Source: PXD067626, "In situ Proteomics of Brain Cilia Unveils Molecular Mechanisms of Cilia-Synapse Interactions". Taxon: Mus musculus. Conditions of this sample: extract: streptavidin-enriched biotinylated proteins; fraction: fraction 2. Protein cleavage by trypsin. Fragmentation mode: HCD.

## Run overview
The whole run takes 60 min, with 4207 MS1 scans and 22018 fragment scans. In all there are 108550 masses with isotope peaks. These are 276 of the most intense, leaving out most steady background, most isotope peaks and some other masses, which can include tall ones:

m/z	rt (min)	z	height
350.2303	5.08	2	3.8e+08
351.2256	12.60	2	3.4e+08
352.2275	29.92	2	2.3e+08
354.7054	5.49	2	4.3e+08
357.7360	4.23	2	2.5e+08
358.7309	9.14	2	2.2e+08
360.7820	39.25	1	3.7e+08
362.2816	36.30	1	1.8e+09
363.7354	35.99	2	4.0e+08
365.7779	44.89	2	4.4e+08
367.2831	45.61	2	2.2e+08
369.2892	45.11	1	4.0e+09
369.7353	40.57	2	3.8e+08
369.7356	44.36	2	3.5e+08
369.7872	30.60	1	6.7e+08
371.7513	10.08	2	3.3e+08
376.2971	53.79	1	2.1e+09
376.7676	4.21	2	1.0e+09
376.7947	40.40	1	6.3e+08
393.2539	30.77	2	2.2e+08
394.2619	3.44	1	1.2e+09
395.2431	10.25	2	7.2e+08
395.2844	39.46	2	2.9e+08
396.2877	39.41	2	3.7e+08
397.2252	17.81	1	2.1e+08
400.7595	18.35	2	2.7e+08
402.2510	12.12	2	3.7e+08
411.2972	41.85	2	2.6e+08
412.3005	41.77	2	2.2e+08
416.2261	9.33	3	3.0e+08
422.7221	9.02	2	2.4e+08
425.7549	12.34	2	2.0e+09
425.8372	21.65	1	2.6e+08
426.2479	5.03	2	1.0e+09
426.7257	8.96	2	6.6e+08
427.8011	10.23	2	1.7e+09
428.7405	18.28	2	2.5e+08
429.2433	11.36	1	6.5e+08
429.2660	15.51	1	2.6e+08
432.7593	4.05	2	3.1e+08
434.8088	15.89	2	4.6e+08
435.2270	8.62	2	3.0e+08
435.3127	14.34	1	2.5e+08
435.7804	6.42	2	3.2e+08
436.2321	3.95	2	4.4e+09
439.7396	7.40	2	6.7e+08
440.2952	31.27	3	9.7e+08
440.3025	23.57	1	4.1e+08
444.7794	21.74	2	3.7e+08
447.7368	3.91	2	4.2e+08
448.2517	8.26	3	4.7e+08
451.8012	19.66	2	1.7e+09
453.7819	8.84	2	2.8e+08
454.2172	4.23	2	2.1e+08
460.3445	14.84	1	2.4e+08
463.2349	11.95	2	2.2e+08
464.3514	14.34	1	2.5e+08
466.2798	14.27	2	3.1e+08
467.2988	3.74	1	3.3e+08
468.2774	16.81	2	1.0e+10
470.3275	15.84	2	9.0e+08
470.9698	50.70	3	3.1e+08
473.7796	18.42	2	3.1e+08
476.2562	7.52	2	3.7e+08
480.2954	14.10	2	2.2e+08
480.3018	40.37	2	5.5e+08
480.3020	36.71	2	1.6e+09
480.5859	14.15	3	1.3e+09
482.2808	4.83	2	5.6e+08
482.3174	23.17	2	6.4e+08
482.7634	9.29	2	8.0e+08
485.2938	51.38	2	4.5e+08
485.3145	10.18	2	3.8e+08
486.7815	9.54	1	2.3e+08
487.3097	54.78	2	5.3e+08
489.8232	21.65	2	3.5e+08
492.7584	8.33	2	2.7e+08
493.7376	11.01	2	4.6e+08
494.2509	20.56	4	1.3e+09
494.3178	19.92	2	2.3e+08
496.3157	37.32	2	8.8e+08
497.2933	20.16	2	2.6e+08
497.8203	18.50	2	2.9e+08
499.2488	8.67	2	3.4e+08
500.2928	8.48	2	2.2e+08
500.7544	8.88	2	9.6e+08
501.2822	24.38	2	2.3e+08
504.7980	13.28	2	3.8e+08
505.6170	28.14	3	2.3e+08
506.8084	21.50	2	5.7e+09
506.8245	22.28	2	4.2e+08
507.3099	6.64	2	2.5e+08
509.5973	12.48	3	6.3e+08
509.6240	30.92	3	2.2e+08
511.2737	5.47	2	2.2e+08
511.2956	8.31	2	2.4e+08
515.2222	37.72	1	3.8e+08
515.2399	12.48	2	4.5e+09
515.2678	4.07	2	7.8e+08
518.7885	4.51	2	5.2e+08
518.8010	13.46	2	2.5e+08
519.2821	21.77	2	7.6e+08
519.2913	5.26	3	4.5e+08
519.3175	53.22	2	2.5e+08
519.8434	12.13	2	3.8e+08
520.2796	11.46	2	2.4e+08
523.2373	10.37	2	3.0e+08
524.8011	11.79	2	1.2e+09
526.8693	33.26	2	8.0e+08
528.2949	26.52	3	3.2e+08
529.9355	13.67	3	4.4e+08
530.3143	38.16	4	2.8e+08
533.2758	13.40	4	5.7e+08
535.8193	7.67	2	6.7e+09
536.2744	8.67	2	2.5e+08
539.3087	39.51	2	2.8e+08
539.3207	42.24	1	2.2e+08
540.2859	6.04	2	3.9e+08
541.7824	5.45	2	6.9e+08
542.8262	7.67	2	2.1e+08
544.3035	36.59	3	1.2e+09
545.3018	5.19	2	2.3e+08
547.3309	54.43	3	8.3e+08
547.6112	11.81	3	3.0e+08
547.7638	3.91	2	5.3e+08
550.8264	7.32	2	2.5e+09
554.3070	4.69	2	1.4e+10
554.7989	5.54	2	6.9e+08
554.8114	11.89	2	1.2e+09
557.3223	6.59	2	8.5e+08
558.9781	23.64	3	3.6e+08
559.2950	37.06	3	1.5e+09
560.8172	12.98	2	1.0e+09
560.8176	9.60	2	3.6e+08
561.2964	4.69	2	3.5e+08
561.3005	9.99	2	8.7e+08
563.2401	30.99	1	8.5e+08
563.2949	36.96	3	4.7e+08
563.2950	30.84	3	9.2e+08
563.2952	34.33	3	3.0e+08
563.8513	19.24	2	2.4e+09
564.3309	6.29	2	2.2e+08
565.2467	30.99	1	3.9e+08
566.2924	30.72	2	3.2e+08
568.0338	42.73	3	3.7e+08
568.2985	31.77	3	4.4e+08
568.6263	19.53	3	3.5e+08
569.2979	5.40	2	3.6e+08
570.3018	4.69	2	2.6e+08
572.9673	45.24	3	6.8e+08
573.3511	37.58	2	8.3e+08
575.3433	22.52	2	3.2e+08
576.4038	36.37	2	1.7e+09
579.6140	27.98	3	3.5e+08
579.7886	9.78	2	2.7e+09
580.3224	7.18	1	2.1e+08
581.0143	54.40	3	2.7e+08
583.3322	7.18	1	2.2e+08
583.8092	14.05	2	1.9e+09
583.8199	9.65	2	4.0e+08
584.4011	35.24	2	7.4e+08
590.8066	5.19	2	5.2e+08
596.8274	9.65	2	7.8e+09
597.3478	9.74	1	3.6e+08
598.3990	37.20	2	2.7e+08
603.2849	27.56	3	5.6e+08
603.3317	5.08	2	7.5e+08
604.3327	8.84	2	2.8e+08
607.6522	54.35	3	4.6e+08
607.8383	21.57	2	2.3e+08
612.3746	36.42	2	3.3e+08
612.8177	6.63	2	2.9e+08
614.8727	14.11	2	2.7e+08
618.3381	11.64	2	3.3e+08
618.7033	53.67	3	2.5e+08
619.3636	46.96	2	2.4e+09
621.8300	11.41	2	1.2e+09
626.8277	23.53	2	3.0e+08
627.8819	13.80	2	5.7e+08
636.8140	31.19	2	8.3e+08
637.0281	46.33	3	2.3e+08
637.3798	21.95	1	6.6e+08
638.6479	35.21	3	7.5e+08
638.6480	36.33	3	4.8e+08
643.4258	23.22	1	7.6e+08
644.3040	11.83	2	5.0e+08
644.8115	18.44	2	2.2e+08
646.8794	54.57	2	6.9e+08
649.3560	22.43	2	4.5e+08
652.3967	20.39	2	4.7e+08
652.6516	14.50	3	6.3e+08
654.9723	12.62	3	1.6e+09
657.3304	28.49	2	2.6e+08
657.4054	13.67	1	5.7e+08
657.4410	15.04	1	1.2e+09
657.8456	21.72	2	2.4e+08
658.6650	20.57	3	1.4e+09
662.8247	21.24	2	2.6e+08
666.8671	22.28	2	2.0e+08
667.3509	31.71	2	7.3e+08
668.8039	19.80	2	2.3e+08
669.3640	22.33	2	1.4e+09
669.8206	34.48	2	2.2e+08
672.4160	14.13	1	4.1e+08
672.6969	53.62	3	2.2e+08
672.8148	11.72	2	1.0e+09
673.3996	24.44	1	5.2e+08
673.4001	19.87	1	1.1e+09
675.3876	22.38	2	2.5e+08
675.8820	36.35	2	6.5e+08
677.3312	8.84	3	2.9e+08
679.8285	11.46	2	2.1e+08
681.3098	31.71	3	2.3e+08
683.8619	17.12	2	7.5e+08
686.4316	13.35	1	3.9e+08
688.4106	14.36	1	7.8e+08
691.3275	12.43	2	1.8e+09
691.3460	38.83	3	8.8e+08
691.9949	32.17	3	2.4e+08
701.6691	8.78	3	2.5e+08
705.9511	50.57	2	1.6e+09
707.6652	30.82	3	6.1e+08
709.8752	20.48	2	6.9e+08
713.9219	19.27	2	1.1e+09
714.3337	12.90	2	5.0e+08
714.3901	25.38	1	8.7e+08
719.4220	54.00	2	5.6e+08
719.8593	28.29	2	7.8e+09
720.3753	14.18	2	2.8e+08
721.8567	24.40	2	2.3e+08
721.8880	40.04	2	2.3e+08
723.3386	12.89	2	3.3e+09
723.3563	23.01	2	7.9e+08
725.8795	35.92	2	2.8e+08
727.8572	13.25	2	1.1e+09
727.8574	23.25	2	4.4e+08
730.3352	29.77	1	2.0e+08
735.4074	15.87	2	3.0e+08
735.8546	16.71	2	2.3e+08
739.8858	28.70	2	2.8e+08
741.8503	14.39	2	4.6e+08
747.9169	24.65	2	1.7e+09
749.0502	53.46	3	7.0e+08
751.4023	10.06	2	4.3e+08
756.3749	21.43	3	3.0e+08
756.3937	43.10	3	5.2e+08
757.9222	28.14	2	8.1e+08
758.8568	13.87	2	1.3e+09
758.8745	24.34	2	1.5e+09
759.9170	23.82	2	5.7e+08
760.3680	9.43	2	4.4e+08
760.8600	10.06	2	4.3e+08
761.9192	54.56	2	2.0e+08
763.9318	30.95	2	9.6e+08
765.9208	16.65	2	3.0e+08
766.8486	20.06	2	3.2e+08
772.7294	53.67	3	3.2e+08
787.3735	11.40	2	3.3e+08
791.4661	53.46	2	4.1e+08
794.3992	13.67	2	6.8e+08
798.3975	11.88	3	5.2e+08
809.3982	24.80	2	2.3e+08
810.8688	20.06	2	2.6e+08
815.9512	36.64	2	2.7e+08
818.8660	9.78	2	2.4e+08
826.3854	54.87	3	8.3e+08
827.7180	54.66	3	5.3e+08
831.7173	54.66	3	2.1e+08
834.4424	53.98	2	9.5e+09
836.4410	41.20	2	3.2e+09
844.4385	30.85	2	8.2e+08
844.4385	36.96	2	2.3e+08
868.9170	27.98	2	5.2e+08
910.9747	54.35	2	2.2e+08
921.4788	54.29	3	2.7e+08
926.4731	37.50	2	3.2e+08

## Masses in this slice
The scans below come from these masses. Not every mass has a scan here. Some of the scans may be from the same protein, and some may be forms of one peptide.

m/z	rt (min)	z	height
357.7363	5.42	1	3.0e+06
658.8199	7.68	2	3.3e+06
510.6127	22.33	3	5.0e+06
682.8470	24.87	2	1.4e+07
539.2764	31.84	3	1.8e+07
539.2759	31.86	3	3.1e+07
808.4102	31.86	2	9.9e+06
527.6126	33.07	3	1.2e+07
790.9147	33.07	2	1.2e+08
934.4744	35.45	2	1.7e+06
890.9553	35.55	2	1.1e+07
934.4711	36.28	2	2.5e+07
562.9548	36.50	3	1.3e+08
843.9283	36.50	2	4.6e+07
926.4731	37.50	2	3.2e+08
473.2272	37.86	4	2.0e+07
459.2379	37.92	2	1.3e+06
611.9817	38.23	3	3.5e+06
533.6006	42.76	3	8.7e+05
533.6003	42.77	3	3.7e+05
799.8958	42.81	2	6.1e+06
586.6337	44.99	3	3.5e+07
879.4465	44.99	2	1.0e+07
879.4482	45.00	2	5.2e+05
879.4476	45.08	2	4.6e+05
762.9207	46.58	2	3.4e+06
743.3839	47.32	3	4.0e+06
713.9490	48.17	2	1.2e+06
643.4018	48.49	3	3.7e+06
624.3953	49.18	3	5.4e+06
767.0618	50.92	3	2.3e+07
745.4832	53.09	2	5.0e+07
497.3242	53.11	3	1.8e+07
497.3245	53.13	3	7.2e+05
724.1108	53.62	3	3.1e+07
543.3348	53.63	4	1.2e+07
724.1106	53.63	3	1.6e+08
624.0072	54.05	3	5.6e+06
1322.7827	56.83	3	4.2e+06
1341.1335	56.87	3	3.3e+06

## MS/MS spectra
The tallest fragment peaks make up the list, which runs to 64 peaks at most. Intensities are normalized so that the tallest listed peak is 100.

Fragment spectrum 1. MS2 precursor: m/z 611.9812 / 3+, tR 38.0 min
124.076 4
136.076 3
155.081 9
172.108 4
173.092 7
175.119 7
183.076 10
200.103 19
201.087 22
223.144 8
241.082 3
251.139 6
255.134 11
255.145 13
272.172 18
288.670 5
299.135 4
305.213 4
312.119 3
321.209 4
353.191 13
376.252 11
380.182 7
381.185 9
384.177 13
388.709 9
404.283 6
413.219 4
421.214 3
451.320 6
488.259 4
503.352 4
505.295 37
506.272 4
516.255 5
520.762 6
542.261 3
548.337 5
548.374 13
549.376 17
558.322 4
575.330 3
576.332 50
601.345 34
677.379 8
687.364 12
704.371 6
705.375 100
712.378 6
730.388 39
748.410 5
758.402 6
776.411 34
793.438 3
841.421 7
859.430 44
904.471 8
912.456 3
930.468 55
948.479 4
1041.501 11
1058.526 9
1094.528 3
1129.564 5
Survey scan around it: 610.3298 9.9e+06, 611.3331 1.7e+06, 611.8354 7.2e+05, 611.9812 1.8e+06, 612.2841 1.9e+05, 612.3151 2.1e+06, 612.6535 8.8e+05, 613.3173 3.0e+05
First choice: unassigned

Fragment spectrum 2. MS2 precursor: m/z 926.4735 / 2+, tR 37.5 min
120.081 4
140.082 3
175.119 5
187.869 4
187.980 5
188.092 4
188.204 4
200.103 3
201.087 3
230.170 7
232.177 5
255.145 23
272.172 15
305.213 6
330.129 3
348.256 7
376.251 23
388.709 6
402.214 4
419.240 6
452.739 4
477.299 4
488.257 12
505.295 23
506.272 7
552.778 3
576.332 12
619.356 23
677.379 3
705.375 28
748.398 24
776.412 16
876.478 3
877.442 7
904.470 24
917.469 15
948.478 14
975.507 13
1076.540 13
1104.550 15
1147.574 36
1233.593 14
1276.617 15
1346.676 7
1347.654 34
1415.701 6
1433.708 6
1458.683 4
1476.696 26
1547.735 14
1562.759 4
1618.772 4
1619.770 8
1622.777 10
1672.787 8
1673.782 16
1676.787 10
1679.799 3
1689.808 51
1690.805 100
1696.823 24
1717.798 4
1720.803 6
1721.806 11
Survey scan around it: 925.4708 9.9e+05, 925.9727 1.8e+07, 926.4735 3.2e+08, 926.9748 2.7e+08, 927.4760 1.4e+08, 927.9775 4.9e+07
First choice: [+304.2071]-AEAEAQAEELSFPR [0.99]
Peak labels:
  120.081 F immonium
  175.119 y1
  200.103 int. AQ
  201.087 int. EA
  255.145 y2-NH3
  272.172 y2
  305.213 tag ion
  330.129 int. EAE
  348.256 a1
  376.251 b1
  402.214 y3-NH3
  419.240 y3
  477.299 a2
  488.257 y4-H2O
  505.295 b2
  506.272 y4
  576.332 b3
  619.356 y5
  677.379 a4
  705.375 b4
  748.398 y6
  776.412 b5
  876.478 a6
  877.442 y7
  904.470 b6
  917.469 parent-H2O++
  948.478 y8
  975.507 b7
  1076.540 y9
  1104.550 b8
  1147.574 y10
  1233.593 b9
  1276.617 y11
  1346.676 b10
  1347.654 y12
  1415.701 b11-H2O
  1433.708 b11
  1458.683 y13-H2O
  1476.696 y13
  1562.759 b12-H2O

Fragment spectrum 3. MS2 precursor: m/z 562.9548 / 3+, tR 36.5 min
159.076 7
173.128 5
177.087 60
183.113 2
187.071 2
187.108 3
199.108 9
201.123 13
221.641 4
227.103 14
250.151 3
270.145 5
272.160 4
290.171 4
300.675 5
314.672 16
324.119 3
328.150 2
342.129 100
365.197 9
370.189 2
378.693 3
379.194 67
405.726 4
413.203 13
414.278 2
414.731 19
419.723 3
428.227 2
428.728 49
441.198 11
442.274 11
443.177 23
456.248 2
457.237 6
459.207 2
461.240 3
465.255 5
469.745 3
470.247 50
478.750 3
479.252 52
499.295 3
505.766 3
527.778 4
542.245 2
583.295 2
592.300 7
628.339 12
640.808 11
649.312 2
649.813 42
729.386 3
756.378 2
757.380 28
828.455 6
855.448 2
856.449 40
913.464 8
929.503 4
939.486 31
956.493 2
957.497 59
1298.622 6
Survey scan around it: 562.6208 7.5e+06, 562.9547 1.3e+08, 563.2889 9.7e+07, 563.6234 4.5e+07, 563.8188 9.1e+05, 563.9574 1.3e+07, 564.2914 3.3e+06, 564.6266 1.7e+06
First choice: [+304.2071]-HGEEVTPEDVLSA [0.99]
Peak labels:
  159.076 y2-H2O
  173.128 int. VT-CO
  177.087 y2
  183.113 int. VT-H2O
  187.071 int. GE
  199.108 int. TP
  201.123 int. VT
  221.641 b1++
  227.103 int. PE
  250.151 b2++
  272.160 y3-H2O
  290.171 y3
  314.672 b3++
  324.119 int. PED-H2O
  328.150 int. TPE
  342.129 int. PED
  370.189 b4-H2O++
  379.194 b4++
  414.278 a1
  419.723 b5-H2O++
  428.728 b5++
  441.198 int. PEDV
  442.274 b1
  443.177 int. TPED
  459.207 int. EEVT
  470.247 b6-H2O++
  479.252 b6++
  499.295 b2
  527.778 b7++
  583.295 b8-H2O++
  592.300 b8++
  628.339 b3
  640.808 b9-H2O++
  649.813 b9++
  729.386 a4
  757.380 b4
  828.455 a5
  856.449 b5
  929.503 a6
  939.486 b6-H2O
  957.497 b6
  1298.622 b9

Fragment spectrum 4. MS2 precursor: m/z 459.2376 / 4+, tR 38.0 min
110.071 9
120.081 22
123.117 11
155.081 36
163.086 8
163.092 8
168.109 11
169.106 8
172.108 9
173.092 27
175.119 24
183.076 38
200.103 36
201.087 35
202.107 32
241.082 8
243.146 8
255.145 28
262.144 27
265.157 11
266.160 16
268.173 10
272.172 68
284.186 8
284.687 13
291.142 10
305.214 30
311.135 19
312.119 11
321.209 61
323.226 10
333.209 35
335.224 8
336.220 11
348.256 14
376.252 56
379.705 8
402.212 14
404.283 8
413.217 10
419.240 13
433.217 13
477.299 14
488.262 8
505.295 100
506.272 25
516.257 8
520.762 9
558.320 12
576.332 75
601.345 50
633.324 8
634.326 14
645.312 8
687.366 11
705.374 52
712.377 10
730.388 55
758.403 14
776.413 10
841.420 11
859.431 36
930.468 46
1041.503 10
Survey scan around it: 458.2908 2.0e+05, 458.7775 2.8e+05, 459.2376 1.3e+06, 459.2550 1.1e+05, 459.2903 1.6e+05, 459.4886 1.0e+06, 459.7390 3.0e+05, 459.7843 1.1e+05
Against scan 2, the neutral mass is about 18.01 Da lighter. Shared peaks include scan 2's b1, b2, b3, b4, b5, y1, y2 and y3. Moved by the same mass: that scan's y4 to 488.262, y5 to 601.345, y6 to 730.388, y7 to 859.431, y8 to 930.468.
First choice: [+304.2071]-AEAEAQAEELS[-18.0106]FPR [0.75]; alternatively [+304.2071]-AEAEAQAEE[-18.0106]LSFPR [0.05]
The peaks do not settle the modification site.
Peak labels (top candidate):
  120.081 F immonium
  172.108 int. AQ-CO
  173.092 int. EA-CO
  175.119 y1
  183.076 int. EA-H2O
  200.103 int. AQ
  201.087 int. EA
  255.145 y2-NH3
  272.172 y2
  305.214 tag ion
  348.256 a1
  376.252 b1
  402.212 y3-NH3
  419.240 y3
  477.299 a2
  488.262 y4
  505.295 b2
  520.762 y9-H2O++
  558.320 b3-H2O
  576.332 b3
  601.345 y5
  687.366 b4-H2O
  705.374 b4
  712.377 y6-H2O
  730.388 y6
  758.403 b5-H2O
  776.413 b5
  841.420 y7-H2O
  859.431 y7
  930.468 y8
  1041.503 y9-NH3

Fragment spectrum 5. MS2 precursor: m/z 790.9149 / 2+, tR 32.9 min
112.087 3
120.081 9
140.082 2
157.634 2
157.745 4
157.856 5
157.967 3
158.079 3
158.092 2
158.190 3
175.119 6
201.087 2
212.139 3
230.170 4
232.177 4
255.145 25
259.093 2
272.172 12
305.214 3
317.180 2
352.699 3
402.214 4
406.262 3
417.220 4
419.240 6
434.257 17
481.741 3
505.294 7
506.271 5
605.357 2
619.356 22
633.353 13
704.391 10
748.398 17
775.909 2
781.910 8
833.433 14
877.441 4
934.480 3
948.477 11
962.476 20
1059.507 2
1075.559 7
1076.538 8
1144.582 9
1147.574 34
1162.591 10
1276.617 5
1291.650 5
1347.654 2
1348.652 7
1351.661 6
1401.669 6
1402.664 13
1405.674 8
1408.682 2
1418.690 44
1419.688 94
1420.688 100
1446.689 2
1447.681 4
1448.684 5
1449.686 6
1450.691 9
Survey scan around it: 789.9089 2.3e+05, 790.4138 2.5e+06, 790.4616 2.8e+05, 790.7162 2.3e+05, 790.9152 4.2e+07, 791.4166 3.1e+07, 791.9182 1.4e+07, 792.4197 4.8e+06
Relative to scan 2, the neutral mass is about 271.12 Da lighter. The peaks in common include scan 2's y3, y4, y5, y6, y7, y8, y9 and y10. Moved by the same mass: that scan's b4 to 434.257 (b1 here), b5 to 505.294 (b2 here), b6 to 633.353 (b3 here), b7 to 704.391 (b4 here), b8 to 833.433 (b5 here).
First choice: [+304.2071]-EAQAEELSFPR [0.99]
Peak labels:
  112.087 R-NH3 immonium
  120.081 F immonium
  158.092 y1-NH3
  175.119 y1
  201.087 int. AE
  255.145 y2-NH3
  259.093 int. EE
  272.172 y2
  305.214 tag ion
  402.214 y3-NH3
  406.262 a1
  419.240 y3
  434.257 b1
  505.294 b2
  506.271 y4
  605.357 a3
  619.356 y5
  633.353 b3
  704.391 b4
  748.398 y6
  781.910 parent-H2O++
  833.433 b5
  877.441 y7
  934.480 a6
  948.477 y8
  962.476 b6
  1059.507 y9-NH3
  1075.559 b7
  1076.538 y9
  1144.582 b8-H2O
  1147.574 y10
  1162.591 b8
  1291.650 b9-H2O

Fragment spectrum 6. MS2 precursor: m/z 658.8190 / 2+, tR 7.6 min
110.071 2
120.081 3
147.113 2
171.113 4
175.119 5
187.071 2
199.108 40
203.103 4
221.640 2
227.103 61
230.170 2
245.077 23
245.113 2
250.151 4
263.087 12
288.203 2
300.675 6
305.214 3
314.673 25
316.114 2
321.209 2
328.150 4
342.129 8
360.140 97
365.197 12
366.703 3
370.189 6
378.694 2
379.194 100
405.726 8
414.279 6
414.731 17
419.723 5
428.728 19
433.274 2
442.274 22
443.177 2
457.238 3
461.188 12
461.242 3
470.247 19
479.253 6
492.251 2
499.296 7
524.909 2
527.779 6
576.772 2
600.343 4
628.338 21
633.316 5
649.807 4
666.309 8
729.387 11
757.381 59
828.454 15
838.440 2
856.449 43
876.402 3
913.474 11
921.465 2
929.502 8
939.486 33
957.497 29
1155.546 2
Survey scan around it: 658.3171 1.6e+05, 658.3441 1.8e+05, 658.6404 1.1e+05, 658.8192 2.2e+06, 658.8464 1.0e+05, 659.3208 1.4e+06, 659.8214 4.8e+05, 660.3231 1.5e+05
Relative to scan 3, the neutral mass is about 370.22 Da lighter. The peaks in common include scan 3's b3, b4, b4++, b5, b5++, b6, b6++ and b7++.
First choice: [+304.2071]-HGEEVTPED [0.99]
Peak labels:
  110.071 H immonium
  171.113 int. TP-CO
  187.071 int. GE
  199.108 int. TP
  227.103 int. PE
  245.077 y2-H2O
  263.087 y2
  305.214 tag ion
  316.114 int. GEE
  328.150 int. TPE
  342.129 y3-H2O
  360.140 y3
  370.189 b4-H2O++
  379.194 b4++
  414.279 a1
  419.723 b5-H2O++
  428.728 b5++
  442.274 b1
  443.177 y4-H2O
  461.188 y4
  470.247 b6-H2O++
  479.253 b6++
  499.296 b2
  527.779 b7++
  600.343 a3
  628.338 b3
  649.807 parent-H2O++
  729.387 a4
  757.381 b4
  828.454 a5
  838.440 b5-H2O
  856.449 b5
  929.502 a6
  939.486 b6-H2O
  957.497 b6

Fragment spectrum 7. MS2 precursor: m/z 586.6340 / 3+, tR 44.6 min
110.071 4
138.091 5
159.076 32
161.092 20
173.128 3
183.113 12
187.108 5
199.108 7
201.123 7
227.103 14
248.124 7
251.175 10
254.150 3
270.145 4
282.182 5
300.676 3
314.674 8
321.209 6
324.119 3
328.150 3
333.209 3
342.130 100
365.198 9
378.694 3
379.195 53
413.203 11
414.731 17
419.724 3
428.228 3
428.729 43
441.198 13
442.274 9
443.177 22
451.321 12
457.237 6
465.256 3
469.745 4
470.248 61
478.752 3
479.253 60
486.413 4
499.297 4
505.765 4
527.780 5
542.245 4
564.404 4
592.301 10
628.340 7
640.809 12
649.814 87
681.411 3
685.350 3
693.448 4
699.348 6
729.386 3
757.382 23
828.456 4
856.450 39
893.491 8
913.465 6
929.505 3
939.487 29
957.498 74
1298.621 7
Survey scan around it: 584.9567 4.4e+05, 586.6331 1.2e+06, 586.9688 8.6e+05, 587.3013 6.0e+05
Relative to scan 3, the neutral mass is about 71.04 Da heavier. The peaks in common include scan 3's b5, b5++, b6, b6++, b7++, b8++, b9 and b9++. Shifted by that mass: scan 3's y2 to 248.124 (y3 here).
First choice: [+304.2071]-HGEEVTPEDVLSAA [0.99]
Peak labels:
  110.071 H immonium
  159.076 int. SA
  161.092 y2
  173.128 int. VT-CO
  183.113 int. VT-H2O
  199.108 int. TP
  201.123 int. VT
  227.103 int. PE
  248.124 y3
  314.674 b3++
  324.119 int. PED-H2O
  328.150 int. TPE
  342.130 int. PED
  379.195 b4++
  419.724 b5-H2O++
  428.729 b5++
  441.198 int. PEDV
  442.274 b1
  443.177 int. TPED
  470.248 b6-H2O++
  479.253 b6++
  499.297 b2
  527.780 b7++
  592.301 b8++
  628.340 b3
  640.809 b9-H2O++
  649.814 b9++
  699.348 b10++
  729.386 a4
  757.382 b4
  828.456 a5
  856.450 b5
  929.505 a6
  939.487 b6-H2O
  957.498 b6
  1298.621 b9

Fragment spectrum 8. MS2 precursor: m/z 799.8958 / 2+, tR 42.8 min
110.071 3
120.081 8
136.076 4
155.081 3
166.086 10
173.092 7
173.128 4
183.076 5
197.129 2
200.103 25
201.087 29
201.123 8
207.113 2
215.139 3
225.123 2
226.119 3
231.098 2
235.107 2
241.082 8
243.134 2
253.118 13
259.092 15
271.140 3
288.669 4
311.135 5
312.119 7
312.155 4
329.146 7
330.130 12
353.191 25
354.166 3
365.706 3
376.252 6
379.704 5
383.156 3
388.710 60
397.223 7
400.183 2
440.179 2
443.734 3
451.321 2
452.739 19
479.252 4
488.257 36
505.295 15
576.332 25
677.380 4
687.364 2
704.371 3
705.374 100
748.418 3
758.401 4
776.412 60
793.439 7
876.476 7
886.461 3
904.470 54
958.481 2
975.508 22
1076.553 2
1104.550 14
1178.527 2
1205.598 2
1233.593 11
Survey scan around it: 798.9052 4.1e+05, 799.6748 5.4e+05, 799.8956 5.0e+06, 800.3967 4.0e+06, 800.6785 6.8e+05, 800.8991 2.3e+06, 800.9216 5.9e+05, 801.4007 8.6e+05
Relative to scan 2, this peptide measures about 253.16 Da lighter. Recurring here: scan 2's b2, b3, b4, b5, b6, b7, b8 and b9. Shifted by that mass: that scan's y3 to 166.086 (y1 here), y4 to 253.118 (y2 here).
First choice: [+304.2071]-AEAEAQAEELSF [0.99]
Peak labels:
  120.081 F immonium
  166.086 y1
  173.092 int. EA-CO
  173.128 int. LS-CO
  183.076 int. EA-H2O
  200.103 int. AQ
  201.087 int. EA
  201.123 int. LS
  215.139 int. EL-CO
  225.123 int. EL-H2O
  231.098 int. EE-CO
  235.107 y2-H2O
  241.082 int. EE-H2O
  243.134 int. EL
  253.118 y2
  259.092 int. EE
  271.140 int. AQA
  311.135 int. EAQ-H2O
  312.119 int. EAE-H2O
  329.146 int. EAQ
  330.130 int. EAE
  376.252 b1
  400.183 int. AEAQ
  505.295 b2
  576.332 b3
  677.380 a4
  687.364 b4-H2O
  705.374 b4
  748.418 a5
  758.401 b5-H2O
  776.412 b5
  876.476 a6
  886.461 b6-H2O
  904.470 b6
  958.481 b7-NH3
  975.508 b7
  1076.553 a8
  1104.550 b8
  1205.598 a9
  1233.593 b9

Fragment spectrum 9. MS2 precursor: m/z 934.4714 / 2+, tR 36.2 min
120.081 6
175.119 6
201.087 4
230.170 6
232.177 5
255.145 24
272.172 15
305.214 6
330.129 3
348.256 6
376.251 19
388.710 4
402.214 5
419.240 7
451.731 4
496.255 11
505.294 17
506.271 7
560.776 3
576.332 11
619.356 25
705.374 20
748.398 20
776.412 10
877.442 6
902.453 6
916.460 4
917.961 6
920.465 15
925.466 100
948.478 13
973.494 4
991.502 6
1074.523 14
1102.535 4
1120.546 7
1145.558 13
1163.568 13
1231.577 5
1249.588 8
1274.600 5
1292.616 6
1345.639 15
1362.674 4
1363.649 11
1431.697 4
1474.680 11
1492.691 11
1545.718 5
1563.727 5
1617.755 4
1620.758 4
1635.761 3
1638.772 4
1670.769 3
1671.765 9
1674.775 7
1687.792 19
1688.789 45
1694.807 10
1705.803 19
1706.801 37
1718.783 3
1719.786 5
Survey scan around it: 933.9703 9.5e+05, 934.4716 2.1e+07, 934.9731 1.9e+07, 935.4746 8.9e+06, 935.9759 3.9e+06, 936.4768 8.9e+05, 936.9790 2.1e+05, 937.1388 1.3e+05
First choice: no reliable match

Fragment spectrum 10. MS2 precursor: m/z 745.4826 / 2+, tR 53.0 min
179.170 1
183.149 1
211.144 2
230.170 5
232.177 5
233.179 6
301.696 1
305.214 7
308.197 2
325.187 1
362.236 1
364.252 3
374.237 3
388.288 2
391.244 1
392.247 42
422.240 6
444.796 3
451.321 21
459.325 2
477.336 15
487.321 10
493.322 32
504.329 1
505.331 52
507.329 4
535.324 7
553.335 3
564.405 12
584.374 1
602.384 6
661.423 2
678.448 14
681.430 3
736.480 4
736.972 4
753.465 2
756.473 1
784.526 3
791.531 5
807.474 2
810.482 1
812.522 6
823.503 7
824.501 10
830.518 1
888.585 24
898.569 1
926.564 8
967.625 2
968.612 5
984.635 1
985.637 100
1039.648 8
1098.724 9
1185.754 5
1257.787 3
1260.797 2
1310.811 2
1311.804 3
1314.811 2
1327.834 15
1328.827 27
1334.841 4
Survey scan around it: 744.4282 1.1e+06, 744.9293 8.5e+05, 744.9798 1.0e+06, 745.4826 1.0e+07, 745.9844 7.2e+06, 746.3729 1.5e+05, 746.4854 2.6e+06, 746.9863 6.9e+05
First choice: [+304.2071]-SLPPLNLK[+304.2071] [0.99]
Peak labels:
  183.149 int. LP-CO
  211.144 int. LP
  305.214 tag ion
  308.197 int. LPP
  325.187 int. PLN
  364.252 a1
  392.247 b1
  422.240 int. PPLN
  444.796 y5++
  451.321 y1
  477.336 a2
  487.321 b2-H2O
  493.322 y6++
  505.331 b2
  535.324 int. PPLNL
  564.405 y2
  584.374 b3-H2O
  602.384 b3
  661.423 y3-NH3
  678.448 y3
  681.430 b4-H2O
  736.480 parent-H2O++
  736.972 parent-NH3++
  784.526 a5
  791.531 y4
  812.522 b5
  888.585 y5
  898.569 a6
  926.564 b6
  968.612 y6-NH3
  985.637 y6
  1039.648 b7
  1098.724 y7

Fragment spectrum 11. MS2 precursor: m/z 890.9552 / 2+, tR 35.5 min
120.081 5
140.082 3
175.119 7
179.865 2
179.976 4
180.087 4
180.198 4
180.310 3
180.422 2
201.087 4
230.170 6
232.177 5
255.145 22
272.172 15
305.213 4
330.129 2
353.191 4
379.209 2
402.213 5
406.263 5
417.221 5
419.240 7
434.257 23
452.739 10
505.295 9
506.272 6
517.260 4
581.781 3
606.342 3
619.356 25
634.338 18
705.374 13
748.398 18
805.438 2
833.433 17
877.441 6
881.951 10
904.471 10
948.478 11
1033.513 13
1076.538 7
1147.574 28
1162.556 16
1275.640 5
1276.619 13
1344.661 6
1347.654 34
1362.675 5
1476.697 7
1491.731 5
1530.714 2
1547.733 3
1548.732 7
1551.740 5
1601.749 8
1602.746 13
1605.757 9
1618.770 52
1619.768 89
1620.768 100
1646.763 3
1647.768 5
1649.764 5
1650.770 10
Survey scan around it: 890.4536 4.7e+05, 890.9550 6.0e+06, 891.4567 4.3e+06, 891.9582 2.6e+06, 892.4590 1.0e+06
Relative to scan 2, this peptide measures about 71.04 Da lighter. Recurring here: that scan's y5, y6, y7, y8, y9, y10, y11 and y12. Moved by the same mass: that scan's b2 to 434.257 (b1 here), b3 to 505.295 (b2 here), b4 to 634.338 (b3 here), b5 to 705.374 (b4 here), b6 to 833.433 (b5 here).
First choice: [+304.2071]-EAEAQAEELSFPR [0.99]
Peak labels:
  120.081 F immonium
  175.119 y1
  201.087 int. AE
  255.145 y2-NH3
  272.172 y2
  305.213 tag ion
  330.129 int. AEE
  402.213 y3-NH3
  406.263 a1
  419.240 y3
  434.257 b1
  505.295 b2
  506.272 y4
  606.342 a3
  619.356 y5
  634.338 b3
  705.374 b4
  748.398 y6
  805.438 a5
  833.433 b5
  877.441 y7
  881.951 parent-H2O++
  904.471 b6
  948.478 y8
  1033.513 b7
  1076.538 y9
  1147.574 y10
  1162.556 b8
  1275.640 b9
  1276.619 y11
  1344.661 b10-H2O
  1347.654 y12
  1362.675 b10
  1491.731 b11-H2O

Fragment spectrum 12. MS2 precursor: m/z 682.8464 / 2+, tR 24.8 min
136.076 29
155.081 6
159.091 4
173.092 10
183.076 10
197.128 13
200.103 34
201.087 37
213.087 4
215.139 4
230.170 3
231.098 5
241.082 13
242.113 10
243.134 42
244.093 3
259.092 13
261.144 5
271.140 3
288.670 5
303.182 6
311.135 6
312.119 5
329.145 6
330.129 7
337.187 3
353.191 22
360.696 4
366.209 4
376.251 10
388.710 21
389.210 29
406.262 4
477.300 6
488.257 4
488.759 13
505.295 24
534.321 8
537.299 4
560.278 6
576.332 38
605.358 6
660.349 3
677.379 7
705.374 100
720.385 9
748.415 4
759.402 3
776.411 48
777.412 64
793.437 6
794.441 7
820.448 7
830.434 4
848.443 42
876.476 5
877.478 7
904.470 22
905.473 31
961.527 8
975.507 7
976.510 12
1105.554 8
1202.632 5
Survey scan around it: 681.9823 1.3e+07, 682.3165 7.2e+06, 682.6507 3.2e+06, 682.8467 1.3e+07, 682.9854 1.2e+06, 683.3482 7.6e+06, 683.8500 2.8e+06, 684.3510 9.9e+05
Compared with scan 8, this peptide measures about 234.10 Da lighter. Recurring here: that scan's b1, b2, b3, b4, b5, b6 and b7.
First choice: [+304.2071]-AEAEAQAEEL [0.99]
Peak labels:
  243.134 y2-H2O
  261.144 y2
  271.140 int. AQA
  311.135 int. EAQ-H2O
  312.119 int. EAE-H2O
  329.145 int. EAQ
  330.129 int. EAE
  376.251 b1
  477.300 a2
  505.295 b2
  576.332 b3
  677.379 a4
  705.374 b4
  748.415 a5
  776.411 b5
  876.476 a6
  904.470 b6
  975.507 b7

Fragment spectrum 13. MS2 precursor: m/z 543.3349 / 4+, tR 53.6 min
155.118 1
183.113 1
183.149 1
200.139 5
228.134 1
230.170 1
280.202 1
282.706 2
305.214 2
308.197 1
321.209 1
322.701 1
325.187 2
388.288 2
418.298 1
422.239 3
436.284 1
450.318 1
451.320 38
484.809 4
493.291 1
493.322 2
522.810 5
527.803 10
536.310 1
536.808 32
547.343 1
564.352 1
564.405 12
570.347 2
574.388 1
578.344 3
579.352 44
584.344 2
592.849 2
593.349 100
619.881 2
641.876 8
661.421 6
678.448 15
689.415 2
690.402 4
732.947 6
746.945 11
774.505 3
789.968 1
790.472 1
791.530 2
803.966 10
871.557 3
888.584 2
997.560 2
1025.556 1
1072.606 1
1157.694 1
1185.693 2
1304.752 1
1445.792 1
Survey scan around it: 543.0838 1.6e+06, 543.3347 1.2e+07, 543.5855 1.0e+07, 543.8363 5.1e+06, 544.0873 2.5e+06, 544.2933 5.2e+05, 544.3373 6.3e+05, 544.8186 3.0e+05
Relative to scan 10, the neutral mass is about 680.36 Da heavier. Shared peaks include scan 10's y1, y2, y3, y4, y5 and y6++. Moved by the same mass: that scan's b1 to 1072.606 (b8 here), b2 to 1185.693 (b9 here).
First choice: [+304.2071]-IEGRPGASLPPLNLK[+304.2071] [0.99]
Peak labels:
  200.139 int. LN-CO
  228.134 int. LN
  282.706 y2++
  305.214 tag ion
  308.197 int. LPP
  325.187 int. PLN
  418.298 b1
  422.239 int. PPLN
  436.284 y5-NH3++
  451.320 y1
  484.809 y6-NH3++
  493.291 b7++
  493.322 y6++
  527.803 b8-H2O++
  536.808 b8++
  547.343 b2
  564.405 y2
  584.344 b9-H2O++
  593.349 b9++
  641.876 b10++
  661.421 y3-NH3
  678.448 y3
  690.402 b11++
  746.945 b12++
  774.505 y4-NH3
  791.530 y4
  803.966 b13++
  871.557 y5-NH3
  888.584 y5
  1072.606 b8
  1157.694 a9
  1185.693 b9

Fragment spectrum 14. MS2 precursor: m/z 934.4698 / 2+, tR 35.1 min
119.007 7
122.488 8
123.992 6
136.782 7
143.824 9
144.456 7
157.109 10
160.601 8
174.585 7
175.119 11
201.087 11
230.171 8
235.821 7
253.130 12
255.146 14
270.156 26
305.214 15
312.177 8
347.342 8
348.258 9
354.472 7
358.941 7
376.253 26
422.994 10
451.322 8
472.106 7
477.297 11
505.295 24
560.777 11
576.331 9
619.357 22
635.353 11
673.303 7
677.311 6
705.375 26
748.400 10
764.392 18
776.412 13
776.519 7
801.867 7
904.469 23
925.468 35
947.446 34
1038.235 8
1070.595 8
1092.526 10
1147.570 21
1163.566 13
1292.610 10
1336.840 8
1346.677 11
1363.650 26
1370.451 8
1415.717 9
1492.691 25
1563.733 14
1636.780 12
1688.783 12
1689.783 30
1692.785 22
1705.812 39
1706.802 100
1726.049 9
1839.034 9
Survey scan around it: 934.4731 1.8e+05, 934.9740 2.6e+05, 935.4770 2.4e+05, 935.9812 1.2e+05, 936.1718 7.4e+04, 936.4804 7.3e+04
First choice: [+304.2071]-AEAEAQAEELSFP[+15.9949]R [0.45]
Peak labels:
  157.109 y1-H2O
  175.119 y1
  270.156 y2-H2O
  305.214 tag ion
  348.258 a1
  376.253 b1
  477.297 a2
  505.295 b2
  576.331 b3
  635.353 y5
  705.375 b4
  764.392 y6
  776.412 b5
  904.469 b6
  925.468 parent-H2O++
  947.446 y8-NH3
  1092.526 y9
  1163.566 y10
  1292.610 y11
  1346.677 b10
  1363.650 y12
  1492.691 y13

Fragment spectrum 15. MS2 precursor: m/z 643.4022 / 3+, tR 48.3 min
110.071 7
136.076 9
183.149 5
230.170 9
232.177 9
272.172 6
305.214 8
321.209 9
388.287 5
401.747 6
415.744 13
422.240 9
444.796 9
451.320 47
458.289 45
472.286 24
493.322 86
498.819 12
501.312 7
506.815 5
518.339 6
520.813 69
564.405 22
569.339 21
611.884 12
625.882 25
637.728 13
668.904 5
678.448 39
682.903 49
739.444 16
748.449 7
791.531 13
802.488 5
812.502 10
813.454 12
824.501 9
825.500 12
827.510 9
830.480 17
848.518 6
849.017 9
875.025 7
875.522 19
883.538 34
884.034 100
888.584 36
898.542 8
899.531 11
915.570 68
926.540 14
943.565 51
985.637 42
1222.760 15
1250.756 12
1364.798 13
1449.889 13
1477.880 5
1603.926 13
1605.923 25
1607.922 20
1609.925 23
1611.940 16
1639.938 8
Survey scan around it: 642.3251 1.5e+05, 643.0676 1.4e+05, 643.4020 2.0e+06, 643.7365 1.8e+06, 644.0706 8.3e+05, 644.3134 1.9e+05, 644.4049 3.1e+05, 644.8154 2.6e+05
Against scan 13, the neutral mass is about 242.13 Da lighter. The peaks in common include scan 13's y1, y2, y3, y4, y5 and y6++. Moved by the same mass, divided by the ion's charge: that scan's b8 to 830.480 (b6 here), b8++ to 415.744 (b6++ here), b9 to 943.565 (b7 here), b9++ to 472.286 (b7++ here), b10++ to 520.813 (b8++ here).
First choice: [+304.2071]-GRPGASLPPLNLK[+304.2071] [0.99]
Peak labels:
  305.214 tag ion
  415.744 b6++
  422.240 int. PPLN
  444.796 y5++
  451.320 y1
  472.286 b7++
  493.322 y6++
  501.312 b2-NH3
  518.339 b2
  520.813 b8++
  564.405 y2
  569.339 b9++
  625.882 b10++
  637.728 parent-NH3+++
  678.448 y3
  682.903 b11++
  739.444 b12++
  791.531 y4
  802.488 a6
  813.454 b6-NH3
  830.480 b6
  888.584 y5
  915.570 a7
  926.540 b7-NH3
  943.565 b7
  985.637 y6
  1222.760 a10
  1250.756 b10
  1364.798 b11
  1449.889 a12
  1477.880 b12

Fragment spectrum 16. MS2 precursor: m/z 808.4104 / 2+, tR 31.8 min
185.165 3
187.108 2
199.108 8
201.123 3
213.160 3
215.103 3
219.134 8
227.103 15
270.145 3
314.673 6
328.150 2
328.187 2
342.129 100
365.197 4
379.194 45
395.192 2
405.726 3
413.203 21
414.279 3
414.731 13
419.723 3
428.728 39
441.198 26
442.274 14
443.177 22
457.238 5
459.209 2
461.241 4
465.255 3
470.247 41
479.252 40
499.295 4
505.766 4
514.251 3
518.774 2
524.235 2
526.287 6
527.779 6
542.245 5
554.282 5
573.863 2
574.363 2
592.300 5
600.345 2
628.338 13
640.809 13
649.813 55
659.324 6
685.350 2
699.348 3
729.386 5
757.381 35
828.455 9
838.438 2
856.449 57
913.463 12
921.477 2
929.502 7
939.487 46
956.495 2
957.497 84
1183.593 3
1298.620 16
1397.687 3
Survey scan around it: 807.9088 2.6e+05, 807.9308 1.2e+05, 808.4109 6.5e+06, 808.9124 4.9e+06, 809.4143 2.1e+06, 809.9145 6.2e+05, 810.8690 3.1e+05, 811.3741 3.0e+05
Compared with scan 3, this peptide measures about 71.04 Da lighter. The peaks in common include scan 3's b4, b5, b6, b6++, b7++, b8++, b9 and b9++. Moved by the same mass: that scan's y3 to 219.134 (y2 here).
First choice: [+304.2071]-HGEEVTPEDVLS [0.99]
Peak labels:
  185.165 int. VL-CO
  187.108 int. DV-CO
  199.108 int. TP
  201.123 y2-H2O
  213.160 int. VL
  215.103 int. DV
  219.134 y2
  227.103 int. PE
  328.150 int. TPE
  328.187 int. DVL
  342.129 int. PED
  414.279 a1
  441.198 int. PEDV
  442.274 b1
  443.177 int. TPED
  459.209 int. EEVT
  470.247 b6-H2O++
  479.252 b6++
  499.295 b2
  518.774 b7-H2O++
  527.779 b7++
  554.282 int. PEDVL
  592.300 b8++
  600.345 a3
  628.338 b3
  640.809 b9-H2O++
  649.813 b9++
  659.324 y6
  699.348 b10++
  729.386 a4
  757.381 b4
  828.455 a5
  838.438 b5-H2O
  856.449 b5
  929.502 a6
  939.487 b6-H2O
  957.497 b6
  1183.593 b8
  1298.620 b9
  1397.687 b10

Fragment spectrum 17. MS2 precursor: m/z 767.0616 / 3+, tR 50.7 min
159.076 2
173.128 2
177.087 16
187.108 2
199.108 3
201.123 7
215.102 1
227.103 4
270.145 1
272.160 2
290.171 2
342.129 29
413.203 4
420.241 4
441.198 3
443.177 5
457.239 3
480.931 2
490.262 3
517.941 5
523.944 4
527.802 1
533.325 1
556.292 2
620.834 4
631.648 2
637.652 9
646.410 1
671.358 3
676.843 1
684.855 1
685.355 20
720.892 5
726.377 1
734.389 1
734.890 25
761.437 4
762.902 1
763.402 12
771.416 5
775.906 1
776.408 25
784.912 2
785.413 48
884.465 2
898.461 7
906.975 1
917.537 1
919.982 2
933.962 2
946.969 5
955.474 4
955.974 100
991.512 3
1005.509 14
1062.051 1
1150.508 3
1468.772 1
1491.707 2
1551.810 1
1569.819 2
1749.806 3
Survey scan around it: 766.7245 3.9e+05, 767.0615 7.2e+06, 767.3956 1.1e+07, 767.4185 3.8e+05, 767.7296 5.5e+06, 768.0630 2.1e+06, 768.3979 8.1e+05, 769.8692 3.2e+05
Relative to scan 3, the neutral mass is about 612.32 Da heavier. The peaks in common include that scan's y2 and y3. Shifted by that mass, divided by the ion's charge: that scan's b1++ to 527.802 (b6++ here), b3++ to 620.834 (b8++ here), b4++ to 685.355 (b9++ here), b5 to 1468.772 (b10 here), b5++ to 734.890 (b10++ here).
First choice: [+304.2071]-DLIDRHGEEVTPEDVLSA [0.99]
Peak labels:
  159.076 y2-H2O
  173.128 int. VT-CO
  177.087 y2
  187.108 int. DV-CO
  199.108 int. TP
  201.123 int. VT
  215.102 int. DV
  227.103 int. PE
  272.160 y3-H2O
  290.171 y3
  342.129 int. PED
  420.241 b1
  441.198 int. PEDV
  443.177 int. TPED
  527.802 b6++
  533.325 b2
  620.834 b8++
  646.410 b3
  676.843 b9-NH3++
  685.355 b9++
  726.377 b10-NH3++
  734.890 b10++
  761.437 b4
  776.408 b11-H2O++
  785.413 b11++
  898.461 b13++
  917.537 b5
  946.969 b14-H2O++
  955.974 b14++
  1005.509 b15++
  1062.051 b16++
  1468.772 b10
  1551.810 b11-H2O
  1569.819 b11

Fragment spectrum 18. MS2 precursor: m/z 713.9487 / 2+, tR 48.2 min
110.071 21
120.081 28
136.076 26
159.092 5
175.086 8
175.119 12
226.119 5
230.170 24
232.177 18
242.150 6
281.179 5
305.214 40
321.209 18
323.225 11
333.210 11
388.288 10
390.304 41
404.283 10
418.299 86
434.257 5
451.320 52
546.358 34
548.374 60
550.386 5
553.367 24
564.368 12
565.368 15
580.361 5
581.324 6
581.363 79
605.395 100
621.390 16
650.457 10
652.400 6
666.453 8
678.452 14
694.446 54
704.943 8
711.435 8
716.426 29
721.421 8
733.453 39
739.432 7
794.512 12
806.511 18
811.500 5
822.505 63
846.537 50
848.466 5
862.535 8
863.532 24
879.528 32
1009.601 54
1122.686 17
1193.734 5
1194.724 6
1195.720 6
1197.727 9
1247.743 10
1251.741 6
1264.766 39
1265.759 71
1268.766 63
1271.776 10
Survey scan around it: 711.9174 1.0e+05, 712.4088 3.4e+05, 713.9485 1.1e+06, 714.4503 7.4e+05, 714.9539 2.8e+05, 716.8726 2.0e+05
First choice: not identified

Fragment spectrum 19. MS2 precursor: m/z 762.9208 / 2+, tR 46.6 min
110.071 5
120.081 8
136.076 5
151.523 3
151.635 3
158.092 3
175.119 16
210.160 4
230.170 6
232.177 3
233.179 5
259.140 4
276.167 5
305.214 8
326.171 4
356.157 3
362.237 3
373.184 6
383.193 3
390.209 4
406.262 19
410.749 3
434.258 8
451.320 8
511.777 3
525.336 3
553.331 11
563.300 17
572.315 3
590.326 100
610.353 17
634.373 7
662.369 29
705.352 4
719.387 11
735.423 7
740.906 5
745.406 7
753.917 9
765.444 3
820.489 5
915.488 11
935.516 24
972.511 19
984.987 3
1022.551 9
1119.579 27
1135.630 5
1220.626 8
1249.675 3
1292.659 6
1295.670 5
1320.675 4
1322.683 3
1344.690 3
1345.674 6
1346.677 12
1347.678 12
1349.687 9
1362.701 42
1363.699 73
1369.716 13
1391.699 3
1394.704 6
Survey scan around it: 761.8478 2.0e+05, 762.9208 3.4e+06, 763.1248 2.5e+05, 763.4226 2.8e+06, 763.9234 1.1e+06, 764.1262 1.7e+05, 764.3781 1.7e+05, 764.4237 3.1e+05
First choice: [+304.2071]-TFGPLDSLNTR [0.99]
Peak labels:
  120.081 F immonium
  158.092 y1-NH3
  175.119 y1
  259.140 y2-NH3
  276.167 y2
  305.214 tag ion
  326.171 int. PLD
  373.184 y3-NH3
  383.193 int. GPLD
  390.209 y3
  406.262 b1
  525.336 a2
  553.331 b2
  572.315 y5-H2O
  590.326 y5
  610.353 b3
  705.352 y6
  753.917 parent-H2O++
  820.489 b5
  915.488 y8
  935.516 b6
  972.511 y9
  1022.551 b7
  1119.579 y10
  1135.630 b8
  1249.675 b9

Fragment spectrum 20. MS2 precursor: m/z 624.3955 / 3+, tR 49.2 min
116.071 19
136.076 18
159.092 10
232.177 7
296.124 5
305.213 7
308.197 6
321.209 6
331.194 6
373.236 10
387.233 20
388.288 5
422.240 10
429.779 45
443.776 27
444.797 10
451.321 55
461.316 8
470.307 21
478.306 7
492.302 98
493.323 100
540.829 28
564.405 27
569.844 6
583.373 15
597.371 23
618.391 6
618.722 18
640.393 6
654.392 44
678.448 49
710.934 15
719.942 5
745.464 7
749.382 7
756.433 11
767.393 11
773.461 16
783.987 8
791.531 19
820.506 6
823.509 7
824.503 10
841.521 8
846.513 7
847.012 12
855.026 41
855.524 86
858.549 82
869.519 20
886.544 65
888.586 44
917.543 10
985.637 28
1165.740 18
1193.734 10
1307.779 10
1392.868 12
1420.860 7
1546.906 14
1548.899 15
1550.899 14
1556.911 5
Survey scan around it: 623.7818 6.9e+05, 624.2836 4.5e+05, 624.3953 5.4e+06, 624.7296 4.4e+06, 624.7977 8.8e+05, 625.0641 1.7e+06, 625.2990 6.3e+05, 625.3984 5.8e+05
Against scan 15, the neutral mass is about 57.02 Da lighter. Shared peaks include scan 15's y1, y2, y3, y4, y5, y5++, y6 and y6++. Shifted by that mass, divided by the ion's charge: that scan's b2 to 461.316 (b1 here), b6 to 773.461 (b5 here), b6++ to 387.233 (b5++ here), b7 to 886.544 (b6 here), b7++ to 443.776 (b6++ here).
First choice: [+304.2071]-RPGASLPPLNLK[+304.2071] [0.99]
Peak labels:
  305.213 tag ion
  308.197 b3++
  387.233 b5++
  422.240 int. PPLN
  443.776 b6++
  444.797 y5++
  451.321 y1
  461.316 b1
  492.302 b7++
  493.323 y6++
  540.829 b8++
  564.405 y2
  597.371 b9++
  618.391 parent-H2O+++
  618.722 parent-NH3+++
  654.392 b10++
  678.448 y3
  710.934 b11++
  745.464 a5
  756.433 b5-NH3
  773.461 b5
  791.531 y4
  858.549 a6
  869.519 b6-NH3
  886.544 b6
  888.586 y5
  985.637 y6
  1165.740 a9
  1193.734 b9
  1307.779 b10
  1392.868 a11
  1420.860 b11

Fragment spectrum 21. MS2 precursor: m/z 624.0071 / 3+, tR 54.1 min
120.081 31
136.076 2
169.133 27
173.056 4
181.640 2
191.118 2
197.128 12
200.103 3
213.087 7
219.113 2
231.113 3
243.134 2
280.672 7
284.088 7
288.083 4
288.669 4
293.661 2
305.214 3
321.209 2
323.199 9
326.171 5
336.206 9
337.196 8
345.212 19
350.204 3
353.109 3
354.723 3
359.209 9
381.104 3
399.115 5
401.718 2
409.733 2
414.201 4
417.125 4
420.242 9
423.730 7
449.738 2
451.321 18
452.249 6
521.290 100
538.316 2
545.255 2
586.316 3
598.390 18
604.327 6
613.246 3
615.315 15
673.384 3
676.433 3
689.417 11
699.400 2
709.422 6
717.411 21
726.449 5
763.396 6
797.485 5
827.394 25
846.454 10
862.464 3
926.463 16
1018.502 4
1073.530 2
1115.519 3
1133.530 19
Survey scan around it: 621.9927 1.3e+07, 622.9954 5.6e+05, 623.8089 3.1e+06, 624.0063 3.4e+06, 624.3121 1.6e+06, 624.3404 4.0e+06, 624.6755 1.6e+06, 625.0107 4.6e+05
First choice: [+304.2071]-M[+15.9949]YPDVFAQFK[+304.2071] [0.99]
Peak labels:
  120.081 F immonium
  136.076 Y immonium
  305.214 tag ion
  451.321 y1
  452.249 b1
  598.390 y2
  615.315 b2
  709.422 y3-NH3
  726.449 y3
  763.396 b4-CH4SO
  797.485 y4
  827.394 b4
  862.464 b5-CH4SO
  926.463 b5
  1073.530 b6

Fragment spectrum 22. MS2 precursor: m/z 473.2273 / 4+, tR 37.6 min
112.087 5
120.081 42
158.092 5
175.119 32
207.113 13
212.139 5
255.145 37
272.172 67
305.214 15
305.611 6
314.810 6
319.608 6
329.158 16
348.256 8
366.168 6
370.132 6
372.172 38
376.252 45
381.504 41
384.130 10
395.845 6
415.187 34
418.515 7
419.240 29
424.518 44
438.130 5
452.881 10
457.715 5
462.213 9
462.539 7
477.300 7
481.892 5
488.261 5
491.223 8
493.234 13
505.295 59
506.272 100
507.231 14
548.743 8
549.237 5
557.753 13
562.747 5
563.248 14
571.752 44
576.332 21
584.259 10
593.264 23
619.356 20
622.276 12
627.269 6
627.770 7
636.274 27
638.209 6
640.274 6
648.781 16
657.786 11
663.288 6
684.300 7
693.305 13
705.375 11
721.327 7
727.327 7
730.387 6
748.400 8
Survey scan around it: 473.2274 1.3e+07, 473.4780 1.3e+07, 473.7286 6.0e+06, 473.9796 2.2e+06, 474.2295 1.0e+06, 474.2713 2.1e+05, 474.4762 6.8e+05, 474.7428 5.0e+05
Relative to scan 2, this peptide measures about 37.95 Da heavier. Shared peaks include that scan's b3, b4, y1, y2, y3, y4, y5 and y6.
First choice: [+304.2071]-AEAEAQAEELSFPR plus a calcium ion in place of two protons (+37.947 Da), site not determined [0.90]
Peak labels:
  112.087 R-NH3 immonium
  120.081 F immonium
  158.092 y1-NH3
  175.119 y1
  255.145 y2-NH3
  272.172 y2
  305.214 tag ion
  348.256 a1
  376.252 b1
  419.240 y3
  438.130 int. AQAE[+37.9469]
  477.300 a2
  488.261 y4-H2O
  505.295 b2
  506.272 y4
  548.743 y9-H2O++
  549.237 y9-NH3++
  576.332 b3
  584.259 y10-H2O++
  593.264 y10++
  619.356 y5
  648.781 y11-H2O++
  657.786 y11++
  684.300 y12-H2O++
  693.305 y12++
  705.375 b4
  730.387 y6-H2O
  748.400 y6

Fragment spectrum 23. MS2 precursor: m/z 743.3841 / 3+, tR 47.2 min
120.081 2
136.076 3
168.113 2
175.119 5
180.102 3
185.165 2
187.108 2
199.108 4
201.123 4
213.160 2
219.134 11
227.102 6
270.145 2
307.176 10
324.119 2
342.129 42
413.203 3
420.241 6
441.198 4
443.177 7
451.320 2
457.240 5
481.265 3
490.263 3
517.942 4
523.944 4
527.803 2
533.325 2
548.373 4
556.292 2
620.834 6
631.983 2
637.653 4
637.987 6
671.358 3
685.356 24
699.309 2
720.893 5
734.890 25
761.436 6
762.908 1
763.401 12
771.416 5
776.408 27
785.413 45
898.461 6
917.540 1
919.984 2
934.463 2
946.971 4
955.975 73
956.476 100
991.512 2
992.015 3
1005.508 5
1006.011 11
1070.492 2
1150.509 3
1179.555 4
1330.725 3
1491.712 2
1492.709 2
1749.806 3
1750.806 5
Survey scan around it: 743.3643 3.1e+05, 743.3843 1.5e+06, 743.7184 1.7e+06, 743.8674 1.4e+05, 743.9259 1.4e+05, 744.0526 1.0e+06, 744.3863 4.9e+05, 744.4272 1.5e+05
Compared with scan 17, this peptide measures about 71.03 Da lighter. Shared peaks include scan 17's b6++, b8++, b9++, b10++, b11++, b13++, b14++ and b15++. Shifted by that mass: that scan's y3 to 219.134 (y2 here).
First choice: [+304.2071]-DLIDRHGEEVTPEDVLS [0.99]
Peak labels:
  185.165 int. VL-CO
  199.108 int. TP
  201.123 y2-H2O
  213.160 int. VL
  219.134 y2
  227.102 int. PE
  324.119 int. PED-H2O
  342.129 int. PED
  420.241 b1
  441.198 int. PEDV
  443.177 int. TPED
  527.803 b6++
  533.325 b2
  620.834 b8++
  685.356 b9++
  734.890 b10++
  761.436 b4
  776.408 b11-H2O++
  785.413 b11++
  898.461 b13++
  917.540 b5
  946.971 b14-H2O++
  955.975 b14++
  956.476 b14++ M+1
  1005.508 b15++
  1006.011 b15++ M+1

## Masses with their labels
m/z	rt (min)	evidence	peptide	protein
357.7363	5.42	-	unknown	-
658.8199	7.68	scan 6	[+304.2071]-HGEEVTPED	Pc
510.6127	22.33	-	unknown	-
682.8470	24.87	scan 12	[+304.2071]-AEAEAQAEEL	Pc
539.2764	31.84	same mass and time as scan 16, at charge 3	[+304.2071]-HGEEVTPEDVLS	Pc
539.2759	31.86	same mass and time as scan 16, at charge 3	[+304.2071]-HGEEVTPEDVLS	Pc
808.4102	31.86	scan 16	[+304.2071]-HGEEVTPEDVLS	Pc
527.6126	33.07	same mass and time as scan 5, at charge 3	[+304.2071]-EAQAEELSFPR	Pc
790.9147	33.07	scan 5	[+304.2071]-EAQAEELSFPR	Pc
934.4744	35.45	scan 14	[+304.2071]-AEAEAQAEELSFP[+15.9949]R (only a guess)	Pc, if the peptide is right
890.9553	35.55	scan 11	[+304.2071]-EAEAQAEELSFPR	Pc
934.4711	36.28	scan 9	unknown	-
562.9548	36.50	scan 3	[+304.2071]-HGEEVTPEDVLSA	Pc
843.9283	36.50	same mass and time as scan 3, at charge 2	[+304.2071]-HGEEVTPEDVLSA	Pc
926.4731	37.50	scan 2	[+304.2071]-AEAEAQAEELSFPR	Pc
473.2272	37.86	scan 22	[+304.2071]-AEAEAQAEELSFPR with a calcium ion in place of two protons (+37.947 Da) (unlocalised)	Pc
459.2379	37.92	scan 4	[+304.2071]-AEAEAQAEELS[-18.0106]FPR (uncertain)	Pc, if the peptide is right
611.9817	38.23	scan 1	unknown	-
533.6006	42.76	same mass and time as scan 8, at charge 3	[+304.2071]-AEAEAQAEELSF	Pc
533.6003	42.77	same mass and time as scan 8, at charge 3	[+304.2071]-AEAEAQAEELSF	Pc
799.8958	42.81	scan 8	[+304.2071]-AEAEAQAEELSF	Pc
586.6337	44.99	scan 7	[+304.2071]-HGEEVTPEDVLSAA	Pc
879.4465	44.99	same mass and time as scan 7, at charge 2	[+304.2071]-HGEEVTPEDVLSAA	Pc
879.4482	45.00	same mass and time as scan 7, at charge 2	[+304.2071]-HGEEVTPEDVLSAA	Pc
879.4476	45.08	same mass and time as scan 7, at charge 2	[+304.2071]-HGEEVTPEDVLSAA	Pc
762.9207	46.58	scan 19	[+304.2071]-TFGPLDSLNTR	Pc
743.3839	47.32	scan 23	[+304.2071]-DLIDRHGEEVTPEDVLS	Pc
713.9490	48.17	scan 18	unknown	-
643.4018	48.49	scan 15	[+304.2071]-GRPGASLPPLNLK[+304.2071]	Pc
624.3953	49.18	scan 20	[+304.2071]-RPGASLPPLNLK[+304.2071]	Pc
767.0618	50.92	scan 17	[+304.2071]-DLIDRHGEEVTPEDVLSA	Pc
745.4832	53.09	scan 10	[+304.2071]-SLPPLNLK[+304.2071]	Pc
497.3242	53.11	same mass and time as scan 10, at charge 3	[+304.2071]-SLPPLNLK[+304.2071]	Pc
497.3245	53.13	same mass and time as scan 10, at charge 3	[+304.2071]-SLPPLNLK[+304.2071]	Pc
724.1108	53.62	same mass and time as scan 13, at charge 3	[+304.2071]-IEGRPGASLPPLNLK[+304.2071]	Pc
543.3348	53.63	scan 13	[+304.2071]-IEGRPGASLPPLNLK[+304.2071]	Pc
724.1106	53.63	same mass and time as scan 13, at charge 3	[+304.2071]-IEGRPGASLPPLNLK[+304.2071]	Pc
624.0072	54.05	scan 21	[+304.2071]-M[+15.9949]YPDVFAQFK[+304.2071]	Pc
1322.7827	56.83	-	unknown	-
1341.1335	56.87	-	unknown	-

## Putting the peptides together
- Scans 2, 3, 5, 6, 7, 8, 10, 11, 12, 13, 15, 16, 17, 19, 20, 21, 22 and 23: 17 peptides of Pyruvate carboxylase, mitochondrial (Pc, Q05920). These scans cover residues 929-942, 974-988, 993-1021 and 1026-1036 of its 1178 residues. Scans 4 and 14 may belong here too.